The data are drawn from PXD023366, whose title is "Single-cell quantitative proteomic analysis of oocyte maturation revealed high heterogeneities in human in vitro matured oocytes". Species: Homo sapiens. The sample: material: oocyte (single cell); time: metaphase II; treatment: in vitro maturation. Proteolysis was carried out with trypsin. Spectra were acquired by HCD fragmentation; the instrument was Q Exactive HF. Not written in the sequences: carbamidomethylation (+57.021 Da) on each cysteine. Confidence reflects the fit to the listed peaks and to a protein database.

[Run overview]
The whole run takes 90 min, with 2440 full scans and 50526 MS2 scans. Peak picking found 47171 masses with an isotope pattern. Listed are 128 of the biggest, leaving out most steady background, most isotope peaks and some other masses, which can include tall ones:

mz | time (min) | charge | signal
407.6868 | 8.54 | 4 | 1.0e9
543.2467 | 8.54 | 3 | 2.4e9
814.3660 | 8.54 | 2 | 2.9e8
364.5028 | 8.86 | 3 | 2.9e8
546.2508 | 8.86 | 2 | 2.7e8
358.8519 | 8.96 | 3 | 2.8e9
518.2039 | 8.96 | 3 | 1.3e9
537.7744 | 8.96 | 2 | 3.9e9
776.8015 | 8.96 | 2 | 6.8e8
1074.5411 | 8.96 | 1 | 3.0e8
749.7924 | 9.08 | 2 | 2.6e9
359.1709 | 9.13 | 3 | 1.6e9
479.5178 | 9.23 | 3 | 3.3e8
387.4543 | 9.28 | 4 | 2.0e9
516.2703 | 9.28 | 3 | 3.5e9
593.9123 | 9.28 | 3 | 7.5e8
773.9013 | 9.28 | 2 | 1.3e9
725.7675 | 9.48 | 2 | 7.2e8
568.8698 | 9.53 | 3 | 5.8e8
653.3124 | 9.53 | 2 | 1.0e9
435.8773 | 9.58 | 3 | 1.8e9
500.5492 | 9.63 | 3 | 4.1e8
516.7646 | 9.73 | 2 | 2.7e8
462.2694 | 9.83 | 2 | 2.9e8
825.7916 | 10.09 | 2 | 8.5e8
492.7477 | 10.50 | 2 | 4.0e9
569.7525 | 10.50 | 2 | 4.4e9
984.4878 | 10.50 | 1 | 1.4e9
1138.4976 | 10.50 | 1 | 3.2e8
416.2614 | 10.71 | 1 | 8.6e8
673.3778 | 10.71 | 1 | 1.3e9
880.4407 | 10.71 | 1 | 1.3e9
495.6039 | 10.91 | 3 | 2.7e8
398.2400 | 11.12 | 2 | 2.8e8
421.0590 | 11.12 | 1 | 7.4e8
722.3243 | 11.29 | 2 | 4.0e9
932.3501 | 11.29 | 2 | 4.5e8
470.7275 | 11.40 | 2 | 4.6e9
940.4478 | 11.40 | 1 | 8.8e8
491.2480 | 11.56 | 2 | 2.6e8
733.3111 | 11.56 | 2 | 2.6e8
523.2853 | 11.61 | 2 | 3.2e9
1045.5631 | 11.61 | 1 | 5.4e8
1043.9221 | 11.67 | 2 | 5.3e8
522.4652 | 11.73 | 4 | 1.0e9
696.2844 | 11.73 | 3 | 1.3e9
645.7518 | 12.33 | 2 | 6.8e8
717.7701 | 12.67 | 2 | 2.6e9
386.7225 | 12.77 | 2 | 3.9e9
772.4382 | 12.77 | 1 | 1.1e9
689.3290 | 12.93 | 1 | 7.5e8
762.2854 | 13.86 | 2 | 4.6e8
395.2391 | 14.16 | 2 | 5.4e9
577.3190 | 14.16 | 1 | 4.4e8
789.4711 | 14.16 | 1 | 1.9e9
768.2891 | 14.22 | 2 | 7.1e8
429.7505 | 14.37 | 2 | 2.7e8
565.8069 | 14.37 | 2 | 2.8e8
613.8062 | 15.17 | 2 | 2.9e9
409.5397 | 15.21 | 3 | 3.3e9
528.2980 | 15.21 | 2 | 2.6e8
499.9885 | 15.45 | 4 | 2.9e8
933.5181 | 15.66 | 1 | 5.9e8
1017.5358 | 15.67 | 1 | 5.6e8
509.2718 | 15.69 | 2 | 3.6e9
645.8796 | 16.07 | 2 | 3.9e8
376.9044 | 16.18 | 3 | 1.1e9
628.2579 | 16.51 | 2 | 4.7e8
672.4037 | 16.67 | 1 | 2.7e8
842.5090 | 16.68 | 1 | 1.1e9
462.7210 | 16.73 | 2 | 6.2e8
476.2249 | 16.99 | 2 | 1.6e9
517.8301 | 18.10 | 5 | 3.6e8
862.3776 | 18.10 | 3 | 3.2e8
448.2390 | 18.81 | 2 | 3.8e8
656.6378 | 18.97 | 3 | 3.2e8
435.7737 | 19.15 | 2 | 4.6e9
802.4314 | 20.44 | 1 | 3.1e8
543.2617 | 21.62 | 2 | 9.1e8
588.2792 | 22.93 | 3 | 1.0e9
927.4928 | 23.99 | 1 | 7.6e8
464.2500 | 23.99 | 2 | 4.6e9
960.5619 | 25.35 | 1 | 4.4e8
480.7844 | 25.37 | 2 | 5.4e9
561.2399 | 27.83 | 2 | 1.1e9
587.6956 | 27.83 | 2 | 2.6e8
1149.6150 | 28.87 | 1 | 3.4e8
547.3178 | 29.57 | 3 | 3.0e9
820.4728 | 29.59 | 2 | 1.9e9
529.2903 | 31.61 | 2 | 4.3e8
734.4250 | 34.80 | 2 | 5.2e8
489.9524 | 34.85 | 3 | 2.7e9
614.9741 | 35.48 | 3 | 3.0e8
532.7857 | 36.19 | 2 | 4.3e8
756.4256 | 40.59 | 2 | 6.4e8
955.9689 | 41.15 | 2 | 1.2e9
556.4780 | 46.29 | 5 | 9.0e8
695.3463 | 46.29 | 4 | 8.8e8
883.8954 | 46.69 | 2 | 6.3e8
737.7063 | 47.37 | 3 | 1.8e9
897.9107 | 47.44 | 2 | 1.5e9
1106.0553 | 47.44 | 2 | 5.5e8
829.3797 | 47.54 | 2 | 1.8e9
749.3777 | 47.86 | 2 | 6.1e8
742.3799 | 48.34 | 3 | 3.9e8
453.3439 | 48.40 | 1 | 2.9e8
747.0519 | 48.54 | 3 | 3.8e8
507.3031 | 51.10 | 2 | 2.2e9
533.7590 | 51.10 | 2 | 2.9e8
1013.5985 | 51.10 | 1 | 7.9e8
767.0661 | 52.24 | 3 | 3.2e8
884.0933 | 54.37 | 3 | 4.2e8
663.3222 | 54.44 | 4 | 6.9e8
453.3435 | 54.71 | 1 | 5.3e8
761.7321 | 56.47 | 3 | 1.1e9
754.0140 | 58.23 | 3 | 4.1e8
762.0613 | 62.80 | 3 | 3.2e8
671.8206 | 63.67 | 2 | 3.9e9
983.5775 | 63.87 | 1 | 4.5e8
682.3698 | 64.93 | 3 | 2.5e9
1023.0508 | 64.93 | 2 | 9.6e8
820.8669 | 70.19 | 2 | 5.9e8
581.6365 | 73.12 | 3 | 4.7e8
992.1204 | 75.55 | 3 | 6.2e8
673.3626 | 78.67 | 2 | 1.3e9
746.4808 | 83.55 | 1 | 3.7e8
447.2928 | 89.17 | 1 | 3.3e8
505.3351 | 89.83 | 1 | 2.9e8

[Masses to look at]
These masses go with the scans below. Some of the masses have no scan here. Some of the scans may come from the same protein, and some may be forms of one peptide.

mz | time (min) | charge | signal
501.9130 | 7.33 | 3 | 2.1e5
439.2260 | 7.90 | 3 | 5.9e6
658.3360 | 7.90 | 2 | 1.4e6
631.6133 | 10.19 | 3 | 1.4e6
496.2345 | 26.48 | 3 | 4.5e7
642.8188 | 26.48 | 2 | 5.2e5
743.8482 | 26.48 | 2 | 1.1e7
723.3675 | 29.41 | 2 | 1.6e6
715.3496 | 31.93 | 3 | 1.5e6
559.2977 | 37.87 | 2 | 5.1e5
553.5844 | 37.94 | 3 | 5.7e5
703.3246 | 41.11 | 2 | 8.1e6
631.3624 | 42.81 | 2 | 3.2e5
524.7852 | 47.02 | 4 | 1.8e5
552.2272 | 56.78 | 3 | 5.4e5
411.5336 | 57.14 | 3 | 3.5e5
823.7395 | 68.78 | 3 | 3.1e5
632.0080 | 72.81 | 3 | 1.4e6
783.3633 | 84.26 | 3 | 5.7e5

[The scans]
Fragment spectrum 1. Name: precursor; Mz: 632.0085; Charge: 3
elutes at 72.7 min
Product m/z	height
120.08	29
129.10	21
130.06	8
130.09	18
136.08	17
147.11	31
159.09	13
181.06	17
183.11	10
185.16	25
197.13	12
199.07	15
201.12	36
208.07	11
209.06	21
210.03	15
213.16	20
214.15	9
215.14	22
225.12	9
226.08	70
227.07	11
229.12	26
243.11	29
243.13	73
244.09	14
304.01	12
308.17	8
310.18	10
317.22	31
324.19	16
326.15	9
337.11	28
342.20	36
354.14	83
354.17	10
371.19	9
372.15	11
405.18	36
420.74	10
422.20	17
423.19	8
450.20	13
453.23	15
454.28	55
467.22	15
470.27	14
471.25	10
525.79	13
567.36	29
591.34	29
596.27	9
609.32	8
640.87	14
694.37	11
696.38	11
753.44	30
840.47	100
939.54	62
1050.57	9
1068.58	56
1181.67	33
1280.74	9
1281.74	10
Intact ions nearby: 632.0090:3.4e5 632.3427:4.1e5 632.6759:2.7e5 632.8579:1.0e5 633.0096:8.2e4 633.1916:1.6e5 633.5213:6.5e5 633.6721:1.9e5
Best hit: ENQLEVLEVSWLHGLK
Confidence: almost certain, 99%
Lower-ranked matches: none
Source protein: Leucine-rich alpha-2-glycoprotein (LRG1, P02750)
Peak assignments: y1-H2O (129.10) | y1-NH3 (130.09) | y1 (147.11) | imm(W) (159.09) | VL-CO internal (185.16) | EV-CO internal (201.12) | VL internal (213.16) | LE-CO internal (215.14) | LE-H2O internal (225.12) | b2-H2O (226.08) | b2-NH3 (227.07) | EV internal (229.12) | NQ internal (243.11) | LE internal (243.13) | b2 (244.09) | LHG internal (308.17) | y3 (317.22) | LEV-H2O internal (324.19) | LEV internal (342.20) | b3-H2O (354.14) | QLE internal (371.19) | b3 (372.15) | y7++ (420.74) | y4 (454.28) | b4-H2O (467.22) | y8++ (470.27) | EVLE internal (471.25) | y9-H2O++ (525.79) | y5 (567.36) | y10++ (591.34) | b5-H2O (596.27) | y11++ (640.87) | y12-H2O++ (696.38) | y6 (753.44) | y7 (840.47) | y8 (939.54) | y9-H2O (1050.57) | y9 (1068.58) | y10 (1181.67) | y11 (1280.74) | y11 iso1 (1281.74)

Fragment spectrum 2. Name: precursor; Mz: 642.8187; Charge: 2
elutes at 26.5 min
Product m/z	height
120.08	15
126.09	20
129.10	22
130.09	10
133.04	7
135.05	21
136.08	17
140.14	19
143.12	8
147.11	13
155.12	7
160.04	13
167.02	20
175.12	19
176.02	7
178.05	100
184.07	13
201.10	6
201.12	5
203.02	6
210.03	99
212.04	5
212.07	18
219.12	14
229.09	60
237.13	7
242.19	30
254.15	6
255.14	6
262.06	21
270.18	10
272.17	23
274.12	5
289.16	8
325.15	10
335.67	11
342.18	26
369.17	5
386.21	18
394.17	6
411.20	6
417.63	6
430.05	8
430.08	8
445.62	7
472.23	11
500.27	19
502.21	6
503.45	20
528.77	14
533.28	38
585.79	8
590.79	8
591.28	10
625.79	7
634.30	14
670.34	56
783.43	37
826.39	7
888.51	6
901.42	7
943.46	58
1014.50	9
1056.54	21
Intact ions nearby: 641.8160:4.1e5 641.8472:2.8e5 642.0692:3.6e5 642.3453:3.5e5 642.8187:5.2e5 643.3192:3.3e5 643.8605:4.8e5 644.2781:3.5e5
Best hit: NNLCLHFNPR
Confidence: almost certain, 99%
Lower-ranked matches: none
Source protein: Galectin-1 (LGALS1, P09382)
Peak assignments: imm(F) (120.08) | imm(C(cam)) (133.04) | y1 (175.12) | a2 (201.10) | b2-NH3 (212.07) | b2 (229.09) | y2-NH3 (255.14) | y2 (272.17) | LC internal (274.12) | b3-NH3 (325.15) | y5++ (335.67) | b3 (342.18) | y3 (386.21) | y7++ (472.23) | b4 (502.21) | y8++ (528.77) | y4 (533.28) | y9++ (585.79) | precursor-NH3++ (634.30) | y5 (670.34) | y6 (783.43) | y7 (943.46) | y8 (1056.54)

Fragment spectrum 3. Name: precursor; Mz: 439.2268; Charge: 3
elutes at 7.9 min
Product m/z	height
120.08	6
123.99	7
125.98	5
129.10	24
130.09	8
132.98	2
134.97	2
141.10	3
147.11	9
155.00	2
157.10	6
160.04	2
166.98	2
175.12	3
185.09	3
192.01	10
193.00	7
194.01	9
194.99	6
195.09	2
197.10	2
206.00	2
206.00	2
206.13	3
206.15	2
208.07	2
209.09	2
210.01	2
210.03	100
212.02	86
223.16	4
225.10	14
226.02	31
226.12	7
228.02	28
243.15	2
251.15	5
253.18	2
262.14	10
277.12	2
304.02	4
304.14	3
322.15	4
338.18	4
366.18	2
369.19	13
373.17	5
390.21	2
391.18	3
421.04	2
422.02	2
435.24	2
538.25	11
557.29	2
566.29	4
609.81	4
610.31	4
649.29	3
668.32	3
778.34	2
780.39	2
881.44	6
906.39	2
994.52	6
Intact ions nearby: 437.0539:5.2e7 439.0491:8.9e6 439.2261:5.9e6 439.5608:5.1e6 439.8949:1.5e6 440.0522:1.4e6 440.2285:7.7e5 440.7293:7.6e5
Best hit: PSHLTNKFEDK
Confidence: almost certain, 99%
Lower-ranked matches: none
Source protein: Protein disulfide-isomerase A3 (PDIA3, P30101)
Peak assignments: imm(F) (120.08) | y1-H2O (129.10) | y1-NH3 (130.09) | y1 (147.11) | a2 (157.10) | b2 (185.09) | y2 (262.14) | b3-H2O (304.14) | b3 (322.15) | y3-H2O (373.17) | y3 (391.18) | b4 (435.24) | y4 (538.25) | y9-H2O++ (557.29) | y9++ (566.29) | y10++ (609.81) | y10++ iso1 (610.31) | y6 (780.39) | y7 (881.44) | y8 (994.52)

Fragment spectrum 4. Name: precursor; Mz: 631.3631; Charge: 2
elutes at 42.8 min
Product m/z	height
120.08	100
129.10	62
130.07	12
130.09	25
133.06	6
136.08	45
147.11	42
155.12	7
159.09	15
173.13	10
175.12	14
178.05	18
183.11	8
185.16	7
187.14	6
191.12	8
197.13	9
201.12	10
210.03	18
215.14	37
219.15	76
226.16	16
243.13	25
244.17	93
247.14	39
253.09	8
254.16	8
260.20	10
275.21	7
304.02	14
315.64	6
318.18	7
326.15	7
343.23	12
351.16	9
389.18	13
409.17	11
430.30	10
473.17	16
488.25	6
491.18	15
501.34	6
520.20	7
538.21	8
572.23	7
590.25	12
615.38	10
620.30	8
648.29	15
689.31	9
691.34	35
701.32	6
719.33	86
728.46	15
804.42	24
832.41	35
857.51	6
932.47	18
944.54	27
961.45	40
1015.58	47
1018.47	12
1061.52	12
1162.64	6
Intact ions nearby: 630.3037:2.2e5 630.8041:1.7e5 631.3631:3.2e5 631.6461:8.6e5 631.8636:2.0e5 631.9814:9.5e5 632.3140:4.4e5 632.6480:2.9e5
Best hit: VFASELNAGIIK
Confidence: almost certain, 99%
Lower-ranked matches: none
Source protein: Leucine--tRNA ligase, cytoplasmic (LARS1, Q9P2J5)
Peak assignments: imm(F) (120.08) | y1-H2O (129.10) | y1-NH3 (130.09) | y1 (147.11) | a2 (219.15) | b2 (247.14) | y2 (260.20) | b3 (318.18) | y4 (430.30) | y5 (501.34) | y6 (615.38) | y7 (728.46) | b8 (832.41) | y8 (857.51) | y9 (944.54) | y10 (1015.58) | y11 (1162.64)

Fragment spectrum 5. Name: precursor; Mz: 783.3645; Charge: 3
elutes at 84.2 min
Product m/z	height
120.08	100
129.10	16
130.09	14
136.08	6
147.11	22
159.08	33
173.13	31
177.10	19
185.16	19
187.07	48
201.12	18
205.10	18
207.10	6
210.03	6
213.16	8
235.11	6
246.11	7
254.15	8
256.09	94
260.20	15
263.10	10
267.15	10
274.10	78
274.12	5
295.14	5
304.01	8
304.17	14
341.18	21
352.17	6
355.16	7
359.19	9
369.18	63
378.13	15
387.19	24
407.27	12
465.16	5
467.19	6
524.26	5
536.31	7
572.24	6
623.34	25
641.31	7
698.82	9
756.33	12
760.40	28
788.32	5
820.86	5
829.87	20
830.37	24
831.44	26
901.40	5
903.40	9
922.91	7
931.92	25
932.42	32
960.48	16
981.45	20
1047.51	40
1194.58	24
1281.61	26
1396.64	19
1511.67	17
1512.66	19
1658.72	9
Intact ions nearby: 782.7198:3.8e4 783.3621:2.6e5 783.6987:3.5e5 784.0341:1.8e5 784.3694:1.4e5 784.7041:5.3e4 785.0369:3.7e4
Best hit: DASIVGFFDDSFSEAHSEFLK
Confidence: almost certain, 99%
Lower-ranked matches: none
Source protein: Protein disulfide-isomerase A3 (PDIA3, P30101)
Peak assignments: imm(F) (120.08) | y1-H2O (129.10) | y1-NH3 (130.09) | y1 (147.11) | a2 (159.08) | SI-CO internal (173.13) | GF-CO internal (177.10) | IV-CO internal (185.16) | b2 (187.07) | SI internal (201.12) | GF internal (205.10) | IV internal (213.16) | SF internal (235.11) | a3 (246.11) | b3-H2O (256.09) | y2 (260.20) | FD internal (263.10) | FF-CO internal (267.15) | b3 (274.10) | FF internal (295.14) | VGF internal (304.17) | GFF internal (352.17) | a4 (359.19) | b4-H2O (369.18) | FDD internal (378.13) | b4 (387.19) | y3 (407.27) | FDDS internal (465.16) | GFFD internal (467.19) | y9++ (524.26) | y4 (536.31) | y5 (623.34) | y11++ (641.31) | y12++ (698.82) | y13++ (756.33) | y6 (760.40) | y14-H2O++ (820.86) | y14++ (829.87) | y14++ iso1 (830.37) | y7 (831.44) | y15++ (903.40) | y16-H2O++ (922.91) | y16++ (931.92) | y16++ iso1 (932.42) | y8 (960.48) | y17++ (981.45) | y9 (1047.51) | y10 (1194.58) | y11 (1281.61) | y12 (1396.64) | y13 (1511.67) | y13 iso1 (1512.66) | y14 (1658.72)

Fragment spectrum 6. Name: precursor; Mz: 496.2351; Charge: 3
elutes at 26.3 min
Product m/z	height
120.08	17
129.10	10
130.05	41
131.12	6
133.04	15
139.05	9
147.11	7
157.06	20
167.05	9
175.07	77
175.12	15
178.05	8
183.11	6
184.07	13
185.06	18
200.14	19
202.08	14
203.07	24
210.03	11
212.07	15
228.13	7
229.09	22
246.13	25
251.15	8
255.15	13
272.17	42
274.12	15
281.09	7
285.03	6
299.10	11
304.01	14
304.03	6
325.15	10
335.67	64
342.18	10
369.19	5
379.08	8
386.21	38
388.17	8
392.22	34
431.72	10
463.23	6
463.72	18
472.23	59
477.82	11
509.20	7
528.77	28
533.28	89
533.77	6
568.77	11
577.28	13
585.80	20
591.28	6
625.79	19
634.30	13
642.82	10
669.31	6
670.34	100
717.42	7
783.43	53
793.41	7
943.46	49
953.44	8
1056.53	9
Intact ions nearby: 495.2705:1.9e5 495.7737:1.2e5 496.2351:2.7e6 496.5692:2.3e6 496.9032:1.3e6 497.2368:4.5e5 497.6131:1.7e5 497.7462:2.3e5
Compared with scan 2, the neutral mass is about 202.06 Da heavier. The two peak together, so the shorter may have broken off the longer in the ion source. Shared peaks include scan 2's y5, y5++, y6, y7, y7++, y8, y8++ and y9++.
Best hit: DSNNLCLHFNPR
Confidence: almost certain, 99%
Lower-ranked matches: none
Source protein: Galectin-1 (LGALS1, P09382)
Peak assignments: imm(F) (120.08) | imm(C(cam)) (133.04) | a2 (175.07) | y1 (175.12) | SN-H2O internal (184.07) | b2-H2O (185.06) | NL-CO internal (200.14) | SN internal (202.08) | b2 (203.07) | NL internal (228.13) | NN internal (229.09) | LC-CO internal (246.13) | LH internal (251.15) | y2-NH3 (255.15) | y2 (272.17) | LC internal (274.12) | b3-H2O (299.10) | y5++ (335.67) | NNL internal (342.18) | y3-NH3 (369.19) | y3 (386.21) | NLC internal (388.17) | y6++ (392.22) | y7-NH3++ (463.72) | y7++ (472.23) | y8++ (528.77) | y4 (533.28) | y9-NH3++ (577.28) | y9++ (585.80) | y10-NH3++ (634.30) | y10++ (642.82) | y5 (670.34) | y6 (783.43) | y7 (943.46) | y8 (1056.53)

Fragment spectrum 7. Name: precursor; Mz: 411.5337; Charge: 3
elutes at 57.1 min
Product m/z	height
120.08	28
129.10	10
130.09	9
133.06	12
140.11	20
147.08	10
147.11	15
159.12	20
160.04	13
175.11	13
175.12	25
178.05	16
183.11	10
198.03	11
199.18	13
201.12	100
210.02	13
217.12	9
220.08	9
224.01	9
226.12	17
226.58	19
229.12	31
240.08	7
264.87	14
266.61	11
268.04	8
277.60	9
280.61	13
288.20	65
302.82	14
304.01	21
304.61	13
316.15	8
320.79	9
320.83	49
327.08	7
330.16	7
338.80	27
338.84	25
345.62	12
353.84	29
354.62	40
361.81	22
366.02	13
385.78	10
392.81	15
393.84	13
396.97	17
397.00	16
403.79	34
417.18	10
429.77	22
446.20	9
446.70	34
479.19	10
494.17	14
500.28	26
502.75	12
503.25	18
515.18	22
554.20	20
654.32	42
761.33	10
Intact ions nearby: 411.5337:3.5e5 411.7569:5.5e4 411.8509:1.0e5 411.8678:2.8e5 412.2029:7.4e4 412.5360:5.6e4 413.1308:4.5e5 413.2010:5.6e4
Best hit: no confident match

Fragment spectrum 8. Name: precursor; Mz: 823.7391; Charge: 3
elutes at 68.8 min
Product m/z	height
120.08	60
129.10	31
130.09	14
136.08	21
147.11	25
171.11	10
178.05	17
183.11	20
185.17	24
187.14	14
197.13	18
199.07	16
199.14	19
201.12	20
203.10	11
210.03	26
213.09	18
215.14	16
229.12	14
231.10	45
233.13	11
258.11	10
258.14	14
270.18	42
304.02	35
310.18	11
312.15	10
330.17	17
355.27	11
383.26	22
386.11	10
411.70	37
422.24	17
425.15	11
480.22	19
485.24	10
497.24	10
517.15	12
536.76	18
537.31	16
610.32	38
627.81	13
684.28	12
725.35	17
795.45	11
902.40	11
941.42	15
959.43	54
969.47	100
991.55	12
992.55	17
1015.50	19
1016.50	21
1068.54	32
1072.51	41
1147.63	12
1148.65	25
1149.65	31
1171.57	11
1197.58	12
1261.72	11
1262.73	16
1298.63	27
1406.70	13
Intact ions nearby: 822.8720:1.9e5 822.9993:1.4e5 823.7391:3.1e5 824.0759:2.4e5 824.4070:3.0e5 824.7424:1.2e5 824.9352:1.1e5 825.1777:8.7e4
Best hit: LTAGEACAQGLVTEVFPDSTFQK
Confidence: almost certain, 99%
Lower-ranked matches: none
Source protein: Enoyl-CoA delta isomerase 2 (ECI2, O75521)
Peak assignments: imm(F) (120.08) | y1-H2O (129.10) | y1-NH3 (130.09) | y1 (147.11) | GL internal (171.11) | VT-H2O internal (183.11) | a2 (187.14) | b2-H2O (197.13) | VT internal (201.12) | TE-CO internal (203.10) | PD internal (213.09) | b2 (215.14) | EV internal (229.12) | TE internal (231.10) | AGE internal (258.11) | y2-NH3 (258.14) | GLV internal (270.18) | VTE-H2O internal (312.15) | VTE internal (330.17) | y7++ (411.70) | y3 (422.24) | y8++ (485.24) | y5 (610.32) | y6 (725.35) | b9 (902.40) | b10-H2O (941.42) | b10 (959.43) | y8 (969.47) | y9 (1068.54) | b11 (1072.51) | b12 (1171.57) | y10 (1197.58) | y11 (1298.63)

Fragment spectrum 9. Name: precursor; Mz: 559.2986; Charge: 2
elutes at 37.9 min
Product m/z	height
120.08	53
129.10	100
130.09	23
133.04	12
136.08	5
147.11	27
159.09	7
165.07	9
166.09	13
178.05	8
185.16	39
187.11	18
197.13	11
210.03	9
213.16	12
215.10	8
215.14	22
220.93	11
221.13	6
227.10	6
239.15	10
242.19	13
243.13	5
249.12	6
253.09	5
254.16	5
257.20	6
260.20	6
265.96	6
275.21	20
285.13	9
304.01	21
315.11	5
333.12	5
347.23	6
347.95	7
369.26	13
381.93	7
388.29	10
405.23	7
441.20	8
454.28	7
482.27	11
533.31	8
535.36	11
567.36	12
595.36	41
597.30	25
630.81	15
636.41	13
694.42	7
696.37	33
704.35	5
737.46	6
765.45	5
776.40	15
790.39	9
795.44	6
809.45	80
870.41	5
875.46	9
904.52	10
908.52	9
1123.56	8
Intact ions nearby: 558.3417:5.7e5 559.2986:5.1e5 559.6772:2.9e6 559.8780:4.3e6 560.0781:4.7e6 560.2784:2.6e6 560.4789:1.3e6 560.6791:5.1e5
Best hit: ELVNEWSLK
Confidence: highly likely, 90%
Lower-ranked matches: none
Source protein: Charged multivesicular body protein 3 (CHMP3, Q9Y3E7)
Peak assignments: y1-H2O (129.10) | y1-NH3 (130.09) | y1 (147.11) | imm(W) (159.09) | a2 (215.14) | y2-H2O (242.19) | b2 (243.13) | y2 (260.20) | y3 (347.23) | y4 (533.31) | y6 (776.40) | y7 (875.46)
Further peaks fit a co-eluting peptide: LVRPEVDVM(+15.99)CTAFHDNEETFLKK, charge 5, m/z 559.68; its peaks: b2 (213.16) | y2 (275.21) | b3 (369.26) | y3 (388.29) | y4 (535.36) | b5 (595.36) | y5 (636.41) | b6 (694.42) | y6 (765.45) | b7 (809.45) | b8 (908.52) | y9 (1123.56)

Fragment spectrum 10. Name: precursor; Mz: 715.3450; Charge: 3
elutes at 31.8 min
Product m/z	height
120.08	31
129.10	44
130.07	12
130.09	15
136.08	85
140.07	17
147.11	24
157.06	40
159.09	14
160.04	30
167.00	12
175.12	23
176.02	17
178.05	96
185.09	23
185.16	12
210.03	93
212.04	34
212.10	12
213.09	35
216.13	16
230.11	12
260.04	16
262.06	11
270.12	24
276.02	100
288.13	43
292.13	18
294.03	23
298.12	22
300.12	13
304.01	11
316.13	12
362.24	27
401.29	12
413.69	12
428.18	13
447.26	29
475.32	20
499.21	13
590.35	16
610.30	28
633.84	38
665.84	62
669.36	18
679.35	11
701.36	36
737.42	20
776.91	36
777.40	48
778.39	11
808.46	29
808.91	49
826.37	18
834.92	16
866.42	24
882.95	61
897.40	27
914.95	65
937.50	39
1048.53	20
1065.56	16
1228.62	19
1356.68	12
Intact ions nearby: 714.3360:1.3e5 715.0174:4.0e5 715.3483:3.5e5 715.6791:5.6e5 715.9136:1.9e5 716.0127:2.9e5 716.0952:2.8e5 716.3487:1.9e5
Best hit: QTIDNSQGAYQEAFDISKK via the M+1 peak
Confidence: about even, 60%
Lower-ranked matches: QTIDN(+0.98)SQGAYQEAFDISKK (less likely, 25%); something unlisted (less likely, 15%)
Source protein: 14-3-3 protein theta (YWHAQ, P27348)
Peak assignments (first sequence): imm(F) (120.08) | y1-H2O (129.10) | y1-NH3 (130.09) | imm(Y) (136.08) | y1 (147.11) | b2-H2O (212.10) | b2-NH3 (213.09) | b2 (230.11) | GAY internal (292.13) | y3 (362.24) | y4 (475.32) | y5 (590.35) | y6 (737.42) | y7 (808.46) | b8-H2O (826.37) | b9-H2O (897.40) | y8 (937.50) | y9-NH3 (1048.53) | y9 (1065.56) | y10 (1228.62) | y12 (1356.68)

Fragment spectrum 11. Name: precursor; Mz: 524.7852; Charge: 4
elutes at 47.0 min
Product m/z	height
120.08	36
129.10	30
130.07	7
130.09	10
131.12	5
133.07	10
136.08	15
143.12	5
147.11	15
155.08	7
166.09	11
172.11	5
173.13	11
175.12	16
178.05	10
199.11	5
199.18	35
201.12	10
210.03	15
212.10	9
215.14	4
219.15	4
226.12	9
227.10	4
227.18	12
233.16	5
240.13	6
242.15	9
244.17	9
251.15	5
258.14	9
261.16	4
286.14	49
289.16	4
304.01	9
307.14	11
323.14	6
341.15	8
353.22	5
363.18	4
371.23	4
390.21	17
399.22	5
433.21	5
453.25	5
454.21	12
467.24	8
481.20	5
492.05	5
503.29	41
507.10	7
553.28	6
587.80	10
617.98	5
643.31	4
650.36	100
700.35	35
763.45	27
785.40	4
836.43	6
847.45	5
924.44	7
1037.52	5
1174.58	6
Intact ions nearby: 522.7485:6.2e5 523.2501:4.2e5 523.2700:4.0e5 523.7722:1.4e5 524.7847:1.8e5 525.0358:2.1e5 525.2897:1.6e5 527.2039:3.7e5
Best hit: ILQATGLPQHLSHFVFCK
Confidence: almost certain, 99%
Lower-ranked matches: none
Source protein: Kinesin-like protein KIF13B (KIF13B, Q9NQT8)
Peak assignments: imm(F) (120.08) | y1-H2O (129.10) | y1-NH3 (130.09) | y1 (147.11) | a2 (199.18) | b2 (227.18) | y2 (307.14) | PQH internal (363.18) | y3 (454.21) | y11+++ (467.24) | y4 (553.28) | y9++ (587.80) | y10-NH3++ (643.31) | y5 (700.35) | y13++ (785.40) | y7 (924.44) | y8 (1037.52) | y9 (1174.58)

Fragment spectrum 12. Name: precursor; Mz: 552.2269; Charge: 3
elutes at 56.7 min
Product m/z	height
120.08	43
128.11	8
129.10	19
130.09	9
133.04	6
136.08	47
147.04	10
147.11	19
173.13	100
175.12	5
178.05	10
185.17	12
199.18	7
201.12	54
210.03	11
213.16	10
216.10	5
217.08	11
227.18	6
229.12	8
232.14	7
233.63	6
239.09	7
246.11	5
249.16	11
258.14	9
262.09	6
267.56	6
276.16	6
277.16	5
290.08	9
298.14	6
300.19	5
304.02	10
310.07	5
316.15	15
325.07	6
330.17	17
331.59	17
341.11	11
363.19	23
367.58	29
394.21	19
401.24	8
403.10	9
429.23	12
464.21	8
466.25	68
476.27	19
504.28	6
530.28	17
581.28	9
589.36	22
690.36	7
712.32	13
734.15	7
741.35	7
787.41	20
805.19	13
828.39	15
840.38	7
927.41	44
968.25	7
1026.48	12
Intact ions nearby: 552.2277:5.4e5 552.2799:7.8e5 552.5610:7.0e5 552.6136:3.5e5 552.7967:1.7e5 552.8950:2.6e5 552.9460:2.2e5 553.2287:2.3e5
Best hit: CEFQDAYVLLSEK plus an iron(III) ion in place of three protons (+52.911 Da), site not determined
Confidence: highly likely, 90%
Lower-ranked matches: none
Source protein: 60 kDa heat shock protein, mitochondrial (HSPD1, P10809)
Peak assignments: imm(F) (120.08) | y1-H2O (129.10) | y1-NH3 (130.09) | a1 (133.04) | imm(Y) (136.08) | y1 (147.11) | y2-H2O (258.14) | a2 (262.09) | y2 (276.16) | b2 (290.08) | LSE internal (330.17) | y3 (363.19) | y4 (476.27) | y5 (589.36)

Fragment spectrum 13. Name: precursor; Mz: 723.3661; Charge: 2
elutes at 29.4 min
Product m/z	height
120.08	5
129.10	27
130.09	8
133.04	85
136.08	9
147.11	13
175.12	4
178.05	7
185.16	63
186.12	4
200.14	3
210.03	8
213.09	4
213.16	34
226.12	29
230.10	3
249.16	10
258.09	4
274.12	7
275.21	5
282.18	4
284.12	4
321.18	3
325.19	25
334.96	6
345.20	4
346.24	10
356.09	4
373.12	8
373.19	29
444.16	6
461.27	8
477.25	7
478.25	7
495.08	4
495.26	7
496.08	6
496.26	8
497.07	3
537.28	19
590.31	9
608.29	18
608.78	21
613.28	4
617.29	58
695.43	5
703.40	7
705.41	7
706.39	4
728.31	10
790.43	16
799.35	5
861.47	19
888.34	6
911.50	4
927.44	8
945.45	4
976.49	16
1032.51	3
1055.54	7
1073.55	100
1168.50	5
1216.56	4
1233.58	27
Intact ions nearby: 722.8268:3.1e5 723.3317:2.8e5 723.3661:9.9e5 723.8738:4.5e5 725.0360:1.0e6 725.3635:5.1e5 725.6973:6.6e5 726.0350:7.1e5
Best hit: VICPDASLEDAKK
Confidence: almost certain, 99%
Lower-ranked matches: none
Source protein: Parkinson disease protein 7 (PARK7, Q99497)
Peak assignments: y1-H2O (129.10) | y1-NH3 (130.09) | imm(C(cam)) (133.04) | y1 (147.11) | a2 (185.16) | AK internal (200.14) | PD internal (213.09) | b2 (213.16) | CP-CO internal (230.10) | CP internal (258.09) | IC internal (274.12) | y2 (275.21) | PDA internal (284.12) | a3 (345.20) | y3 (346.24) | CPD internal (373.12) | b3 (373.19) | CPDA internal (444.16) | y4 (461.27) | y10++ (537.28) | y5 (590.31) | y11-H2O++ (608.29) | y11-NH3++ (608.78) | PDASLE internal (613.28) | y11++ (617.29) | y6 (703.40) | y7 (790.43) | y8 (861.47) | y9 (976.49) | y10-H2O (1055.54) | y10 (1073.55) | y11-NH3 (1216.56) | y11 (1233.58)

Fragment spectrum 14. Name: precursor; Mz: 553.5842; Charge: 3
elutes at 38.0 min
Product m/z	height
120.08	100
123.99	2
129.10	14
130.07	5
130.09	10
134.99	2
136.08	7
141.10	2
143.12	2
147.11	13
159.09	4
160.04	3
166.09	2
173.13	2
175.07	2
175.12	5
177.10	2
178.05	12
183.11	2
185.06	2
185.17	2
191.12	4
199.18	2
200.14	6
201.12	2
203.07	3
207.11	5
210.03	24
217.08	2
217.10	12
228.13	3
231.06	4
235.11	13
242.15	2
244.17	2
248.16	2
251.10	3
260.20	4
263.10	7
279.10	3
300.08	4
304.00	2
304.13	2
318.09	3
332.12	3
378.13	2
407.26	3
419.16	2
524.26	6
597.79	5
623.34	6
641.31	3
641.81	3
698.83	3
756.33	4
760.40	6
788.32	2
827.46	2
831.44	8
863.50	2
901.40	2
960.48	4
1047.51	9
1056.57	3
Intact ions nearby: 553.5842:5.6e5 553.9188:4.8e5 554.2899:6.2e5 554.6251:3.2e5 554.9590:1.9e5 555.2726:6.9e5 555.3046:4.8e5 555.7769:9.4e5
Relative to scan 5, this peptide measures about 689.34 Da lighter. Recurring here: scan 5's y6, y7, y8, y9, y9++, y11++, y12++ and y13++.
Best hit: FDDSFSEAHSEFLK
Confidence: almost certain, 99%
Lower-ranked matches: none
Source protein: Protein disulfide-isomerase A3 (PDIA3, P30101)
Peak assignments: imm(F) (120.08) | y1-H2O (129.10) | y1-NH3 (130.09) | y1 (147.11) | DS-CO internal (175.07) | DS-H2O internal (185.06) | DS internal (203.07) | SE internal (217.08) | DD internal (231.06) | a2 (235.11) | y2 (260.20) | b2 (263.10) | DDS-H2O internal (300.08) | DDS internal (318.09) | b3 (378.13) | y3 (407.26) | y9++ (524.26) | y10++ (597.79) | y5 (623.34) | y11++ (641.31) | y11++ iso1 (641.81) | y12++ (698.83) | y13++ (756.33) | y6 (760.40) | y7 (831.44) | y8 (960.48) | y9 (1047.51)

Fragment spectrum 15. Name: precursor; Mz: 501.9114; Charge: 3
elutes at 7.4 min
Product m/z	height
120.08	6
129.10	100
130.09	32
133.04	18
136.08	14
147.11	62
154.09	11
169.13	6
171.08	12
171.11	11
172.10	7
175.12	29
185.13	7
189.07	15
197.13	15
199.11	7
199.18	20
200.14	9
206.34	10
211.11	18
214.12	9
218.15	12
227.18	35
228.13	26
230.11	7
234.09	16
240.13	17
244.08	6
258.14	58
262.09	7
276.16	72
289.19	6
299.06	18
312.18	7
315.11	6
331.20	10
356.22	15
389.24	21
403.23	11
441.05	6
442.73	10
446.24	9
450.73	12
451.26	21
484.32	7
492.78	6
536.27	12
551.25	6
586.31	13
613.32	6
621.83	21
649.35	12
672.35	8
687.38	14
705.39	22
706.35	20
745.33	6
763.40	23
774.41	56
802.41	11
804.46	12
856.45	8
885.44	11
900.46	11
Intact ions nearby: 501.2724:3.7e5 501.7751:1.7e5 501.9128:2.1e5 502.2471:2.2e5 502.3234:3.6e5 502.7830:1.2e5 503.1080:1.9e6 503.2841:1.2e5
Best hit: CTAGTLHNLSHHR
Confidence: almost certain, 99%
Lower-ranked matches: none
Source protein: Catenin beta-1 (CTNNB1, P35222)
Peak assignments: a1 (133.04) | y1 (175.12) | a2 (234.09) | b2-H2O (244.08) | b2 (262.09) | y2 (312.18) | b3-H2O (315.11) | y7++ (450.73) | y4 (536.27) | y10++ (586.31) | y11-NH3++ (613.32) | y11++ (621.83) | y5 (649.35) | y12++ (672.35) | y6 (763.40) | y7 (900.46)

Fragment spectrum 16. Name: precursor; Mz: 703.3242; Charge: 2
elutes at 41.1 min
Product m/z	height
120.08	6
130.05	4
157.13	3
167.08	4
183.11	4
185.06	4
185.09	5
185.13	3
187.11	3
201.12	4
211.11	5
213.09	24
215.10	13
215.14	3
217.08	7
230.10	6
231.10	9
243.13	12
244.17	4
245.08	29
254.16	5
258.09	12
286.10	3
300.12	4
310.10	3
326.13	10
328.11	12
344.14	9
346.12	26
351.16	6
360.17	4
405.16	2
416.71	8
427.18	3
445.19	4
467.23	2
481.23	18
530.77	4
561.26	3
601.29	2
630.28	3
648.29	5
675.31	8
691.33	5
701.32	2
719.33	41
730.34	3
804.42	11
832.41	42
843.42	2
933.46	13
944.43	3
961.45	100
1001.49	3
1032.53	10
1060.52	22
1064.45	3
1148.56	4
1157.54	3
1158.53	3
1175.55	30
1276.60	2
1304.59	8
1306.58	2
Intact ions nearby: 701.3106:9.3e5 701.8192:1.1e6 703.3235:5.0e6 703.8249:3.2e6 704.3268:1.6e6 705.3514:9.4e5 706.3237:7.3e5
Best hit: none found

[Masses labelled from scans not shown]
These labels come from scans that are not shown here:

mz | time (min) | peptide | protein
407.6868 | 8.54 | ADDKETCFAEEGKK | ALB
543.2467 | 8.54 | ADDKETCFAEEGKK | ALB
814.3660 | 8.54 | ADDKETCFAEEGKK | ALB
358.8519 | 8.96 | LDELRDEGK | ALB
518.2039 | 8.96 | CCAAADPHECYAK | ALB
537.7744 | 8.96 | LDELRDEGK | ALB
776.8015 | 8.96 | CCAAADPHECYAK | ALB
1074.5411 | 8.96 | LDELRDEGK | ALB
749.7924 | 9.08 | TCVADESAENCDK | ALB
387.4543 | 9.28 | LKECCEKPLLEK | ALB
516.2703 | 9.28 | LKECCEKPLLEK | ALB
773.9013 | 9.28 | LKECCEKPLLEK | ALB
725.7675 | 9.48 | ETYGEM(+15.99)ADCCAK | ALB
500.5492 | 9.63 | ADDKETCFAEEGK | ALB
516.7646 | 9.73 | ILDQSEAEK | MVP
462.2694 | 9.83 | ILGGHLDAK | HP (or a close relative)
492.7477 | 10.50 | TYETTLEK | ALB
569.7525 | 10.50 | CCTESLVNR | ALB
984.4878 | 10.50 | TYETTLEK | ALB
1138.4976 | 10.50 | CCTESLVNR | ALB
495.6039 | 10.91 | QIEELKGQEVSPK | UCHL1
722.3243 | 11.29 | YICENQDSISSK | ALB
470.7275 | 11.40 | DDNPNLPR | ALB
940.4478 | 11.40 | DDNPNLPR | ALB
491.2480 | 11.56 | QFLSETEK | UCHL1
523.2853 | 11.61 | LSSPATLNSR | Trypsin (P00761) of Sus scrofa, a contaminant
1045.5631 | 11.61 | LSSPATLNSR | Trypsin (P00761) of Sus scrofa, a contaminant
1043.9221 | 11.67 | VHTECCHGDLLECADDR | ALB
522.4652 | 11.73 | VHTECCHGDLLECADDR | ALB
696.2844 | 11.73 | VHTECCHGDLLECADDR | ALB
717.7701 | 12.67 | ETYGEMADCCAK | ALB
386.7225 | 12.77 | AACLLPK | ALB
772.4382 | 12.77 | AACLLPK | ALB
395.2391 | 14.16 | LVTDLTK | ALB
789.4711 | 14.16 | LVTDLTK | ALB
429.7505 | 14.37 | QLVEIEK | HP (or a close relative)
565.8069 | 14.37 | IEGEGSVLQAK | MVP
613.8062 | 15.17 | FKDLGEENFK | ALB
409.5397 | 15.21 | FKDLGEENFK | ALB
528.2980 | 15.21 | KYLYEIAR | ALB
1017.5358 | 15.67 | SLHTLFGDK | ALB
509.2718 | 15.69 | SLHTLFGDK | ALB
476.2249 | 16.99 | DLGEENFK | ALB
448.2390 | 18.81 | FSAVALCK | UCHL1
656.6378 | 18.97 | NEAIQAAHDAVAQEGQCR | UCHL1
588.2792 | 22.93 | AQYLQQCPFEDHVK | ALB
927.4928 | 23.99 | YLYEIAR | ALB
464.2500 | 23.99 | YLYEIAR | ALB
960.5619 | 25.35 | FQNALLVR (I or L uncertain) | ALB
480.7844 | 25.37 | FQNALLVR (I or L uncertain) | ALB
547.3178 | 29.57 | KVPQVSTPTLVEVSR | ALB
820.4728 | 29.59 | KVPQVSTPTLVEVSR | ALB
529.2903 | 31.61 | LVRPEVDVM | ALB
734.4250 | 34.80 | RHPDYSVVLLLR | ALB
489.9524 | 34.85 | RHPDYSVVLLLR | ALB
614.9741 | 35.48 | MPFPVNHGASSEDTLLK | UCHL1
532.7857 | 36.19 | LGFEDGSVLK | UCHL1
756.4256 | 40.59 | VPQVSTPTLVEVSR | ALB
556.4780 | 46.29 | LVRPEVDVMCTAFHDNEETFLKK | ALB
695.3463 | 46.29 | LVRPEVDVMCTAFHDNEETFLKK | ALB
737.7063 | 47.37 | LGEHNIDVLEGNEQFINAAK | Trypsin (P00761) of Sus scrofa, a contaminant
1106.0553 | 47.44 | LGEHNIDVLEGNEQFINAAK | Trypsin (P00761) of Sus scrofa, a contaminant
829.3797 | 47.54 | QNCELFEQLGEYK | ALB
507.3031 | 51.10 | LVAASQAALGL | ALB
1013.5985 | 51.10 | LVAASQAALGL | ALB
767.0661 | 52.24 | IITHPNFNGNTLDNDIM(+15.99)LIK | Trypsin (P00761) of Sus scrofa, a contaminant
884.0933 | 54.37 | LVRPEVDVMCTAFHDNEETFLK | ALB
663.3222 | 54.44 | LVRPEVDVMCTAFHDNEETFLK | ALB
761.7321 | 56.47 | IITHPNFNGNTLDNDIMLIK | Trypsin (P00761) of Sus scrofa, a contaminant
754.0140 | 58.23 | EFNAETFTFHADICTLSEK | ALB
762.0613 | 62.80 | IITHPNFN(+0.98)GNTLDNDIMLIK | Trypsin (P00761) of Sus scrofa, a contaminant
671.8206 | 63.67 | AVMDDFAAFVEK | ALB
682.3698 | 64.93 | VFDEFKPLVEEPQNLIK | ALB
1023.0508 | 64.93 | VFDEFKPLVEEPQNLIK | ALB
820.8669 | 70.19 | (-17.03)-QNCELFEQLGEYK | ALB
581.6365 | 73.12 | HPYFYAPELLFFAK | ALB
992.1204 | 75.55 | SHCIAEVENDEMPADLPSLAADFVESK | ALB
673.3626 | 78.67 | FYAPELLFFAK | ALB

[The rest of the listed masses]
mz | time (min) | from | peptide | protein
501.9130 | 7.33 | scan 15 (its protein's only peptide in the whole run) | CTAGTLHNLSHHR | CTNNB1 (rests on one peptide)
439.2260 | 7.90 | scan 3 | PSHLTNKFEDK | PDIA3
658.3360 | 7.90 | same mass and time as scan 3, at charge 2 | PSHLTNKFEDK | PDIA3
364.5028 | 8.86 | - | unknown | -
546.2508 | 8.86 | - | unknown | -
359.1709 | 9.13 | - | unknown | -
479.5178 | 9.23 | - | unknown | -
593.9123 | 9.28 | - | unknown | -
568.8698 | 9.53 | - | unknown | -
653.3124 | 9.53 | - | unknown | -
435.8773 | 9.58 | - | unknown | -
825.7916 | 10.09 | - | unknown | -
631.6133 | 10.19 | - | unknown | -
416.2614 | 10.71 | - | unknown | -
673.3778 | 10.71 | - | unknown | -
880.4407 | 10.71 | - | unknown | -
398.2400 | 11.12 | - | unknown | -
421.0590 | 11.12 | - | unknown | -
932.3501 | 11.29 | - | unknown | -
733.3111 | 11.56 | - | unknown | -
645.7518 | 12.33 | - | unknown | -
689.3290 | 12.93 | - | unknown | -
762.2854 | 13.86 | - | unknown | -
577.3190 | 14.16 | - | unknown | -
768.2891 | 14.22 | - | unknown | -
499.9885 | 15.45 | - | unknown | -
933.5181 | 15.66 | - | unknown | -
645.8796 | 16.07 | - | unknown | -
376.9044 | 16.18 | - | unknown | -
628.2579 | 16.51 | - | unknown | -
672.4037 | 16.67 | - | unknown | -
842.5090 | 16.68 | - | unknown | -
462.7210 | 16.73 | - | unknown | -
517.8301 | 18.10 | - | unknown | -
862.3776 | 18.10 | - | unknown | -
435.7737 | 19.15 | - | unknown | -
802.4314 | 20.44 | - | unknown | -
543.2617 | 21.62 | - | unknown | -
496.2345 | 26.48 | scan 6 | DSNNLCLHFNPR | LGALS1
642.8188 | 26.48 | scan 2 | NNLCLHFNPR | LGALS1
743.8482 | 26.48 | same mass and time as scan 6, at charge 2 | DSNNLCLHFNPR | LGALS1
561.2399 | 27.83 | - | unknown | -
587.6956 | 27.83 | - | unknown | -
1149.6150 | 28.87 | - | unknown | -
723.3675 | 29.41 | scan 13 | VICPDASLEDAKK | PARK7
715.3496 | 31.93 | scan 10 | QTIDNSQGAYQEAFDISKK via the M+1 peak (modification uncertain) | YWHAQ
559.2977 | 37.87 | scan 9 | ELVNEWSLK | CHMP3
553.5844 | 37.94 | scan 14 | FDDSFSEAHSEFLK | PDIA3
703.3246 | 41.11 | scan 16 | unknown | -
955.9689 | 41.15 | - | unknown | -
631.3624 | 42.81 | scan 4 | VFASELNAGIIK | LARS1
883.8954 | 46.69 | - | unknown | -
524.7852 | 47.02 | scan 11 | ILQATGLPQHLSHFVFCK | KIF13B
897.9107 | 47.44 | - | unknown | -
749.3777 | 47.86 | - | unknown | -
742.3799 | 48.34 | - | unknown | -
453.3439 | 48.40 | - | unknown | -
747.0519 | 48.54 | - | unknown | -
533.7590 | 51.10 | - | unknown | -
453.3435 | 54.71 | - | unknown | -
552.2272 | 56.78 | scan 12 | CEFQDAYVLLSEK with an iron(III) ion in place of three protons (+52.911 Da); the site is not settled | HSPD1
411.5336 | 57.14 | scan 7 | unknown | -
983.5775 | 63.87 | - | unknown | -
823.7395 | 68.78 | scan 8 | LTAGEACAQGLVTEVFPDSTFQK | ECI2
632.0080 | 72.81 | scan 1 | ENQLEVLEVSWLHGLK | LRG1
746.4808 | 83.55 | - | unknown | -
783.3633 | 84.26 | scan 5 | DASIVGFFDDSFSEAHSEFLK | PDIA3
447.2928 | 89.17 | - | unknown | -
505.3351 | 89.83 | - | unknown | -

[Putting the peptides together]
- Scans 2 and 6: 2 peptides of Galectin-1 (LGALS1, P09382). These scans cover residues 38-49 of its 135 residues.
- Scans 3, 5 and 14: 3 peptides of Protein disulfide-isomerase A3 (PDIA3, P30101). These scans cover residues 153-173 and 208-218 of its 505 residues.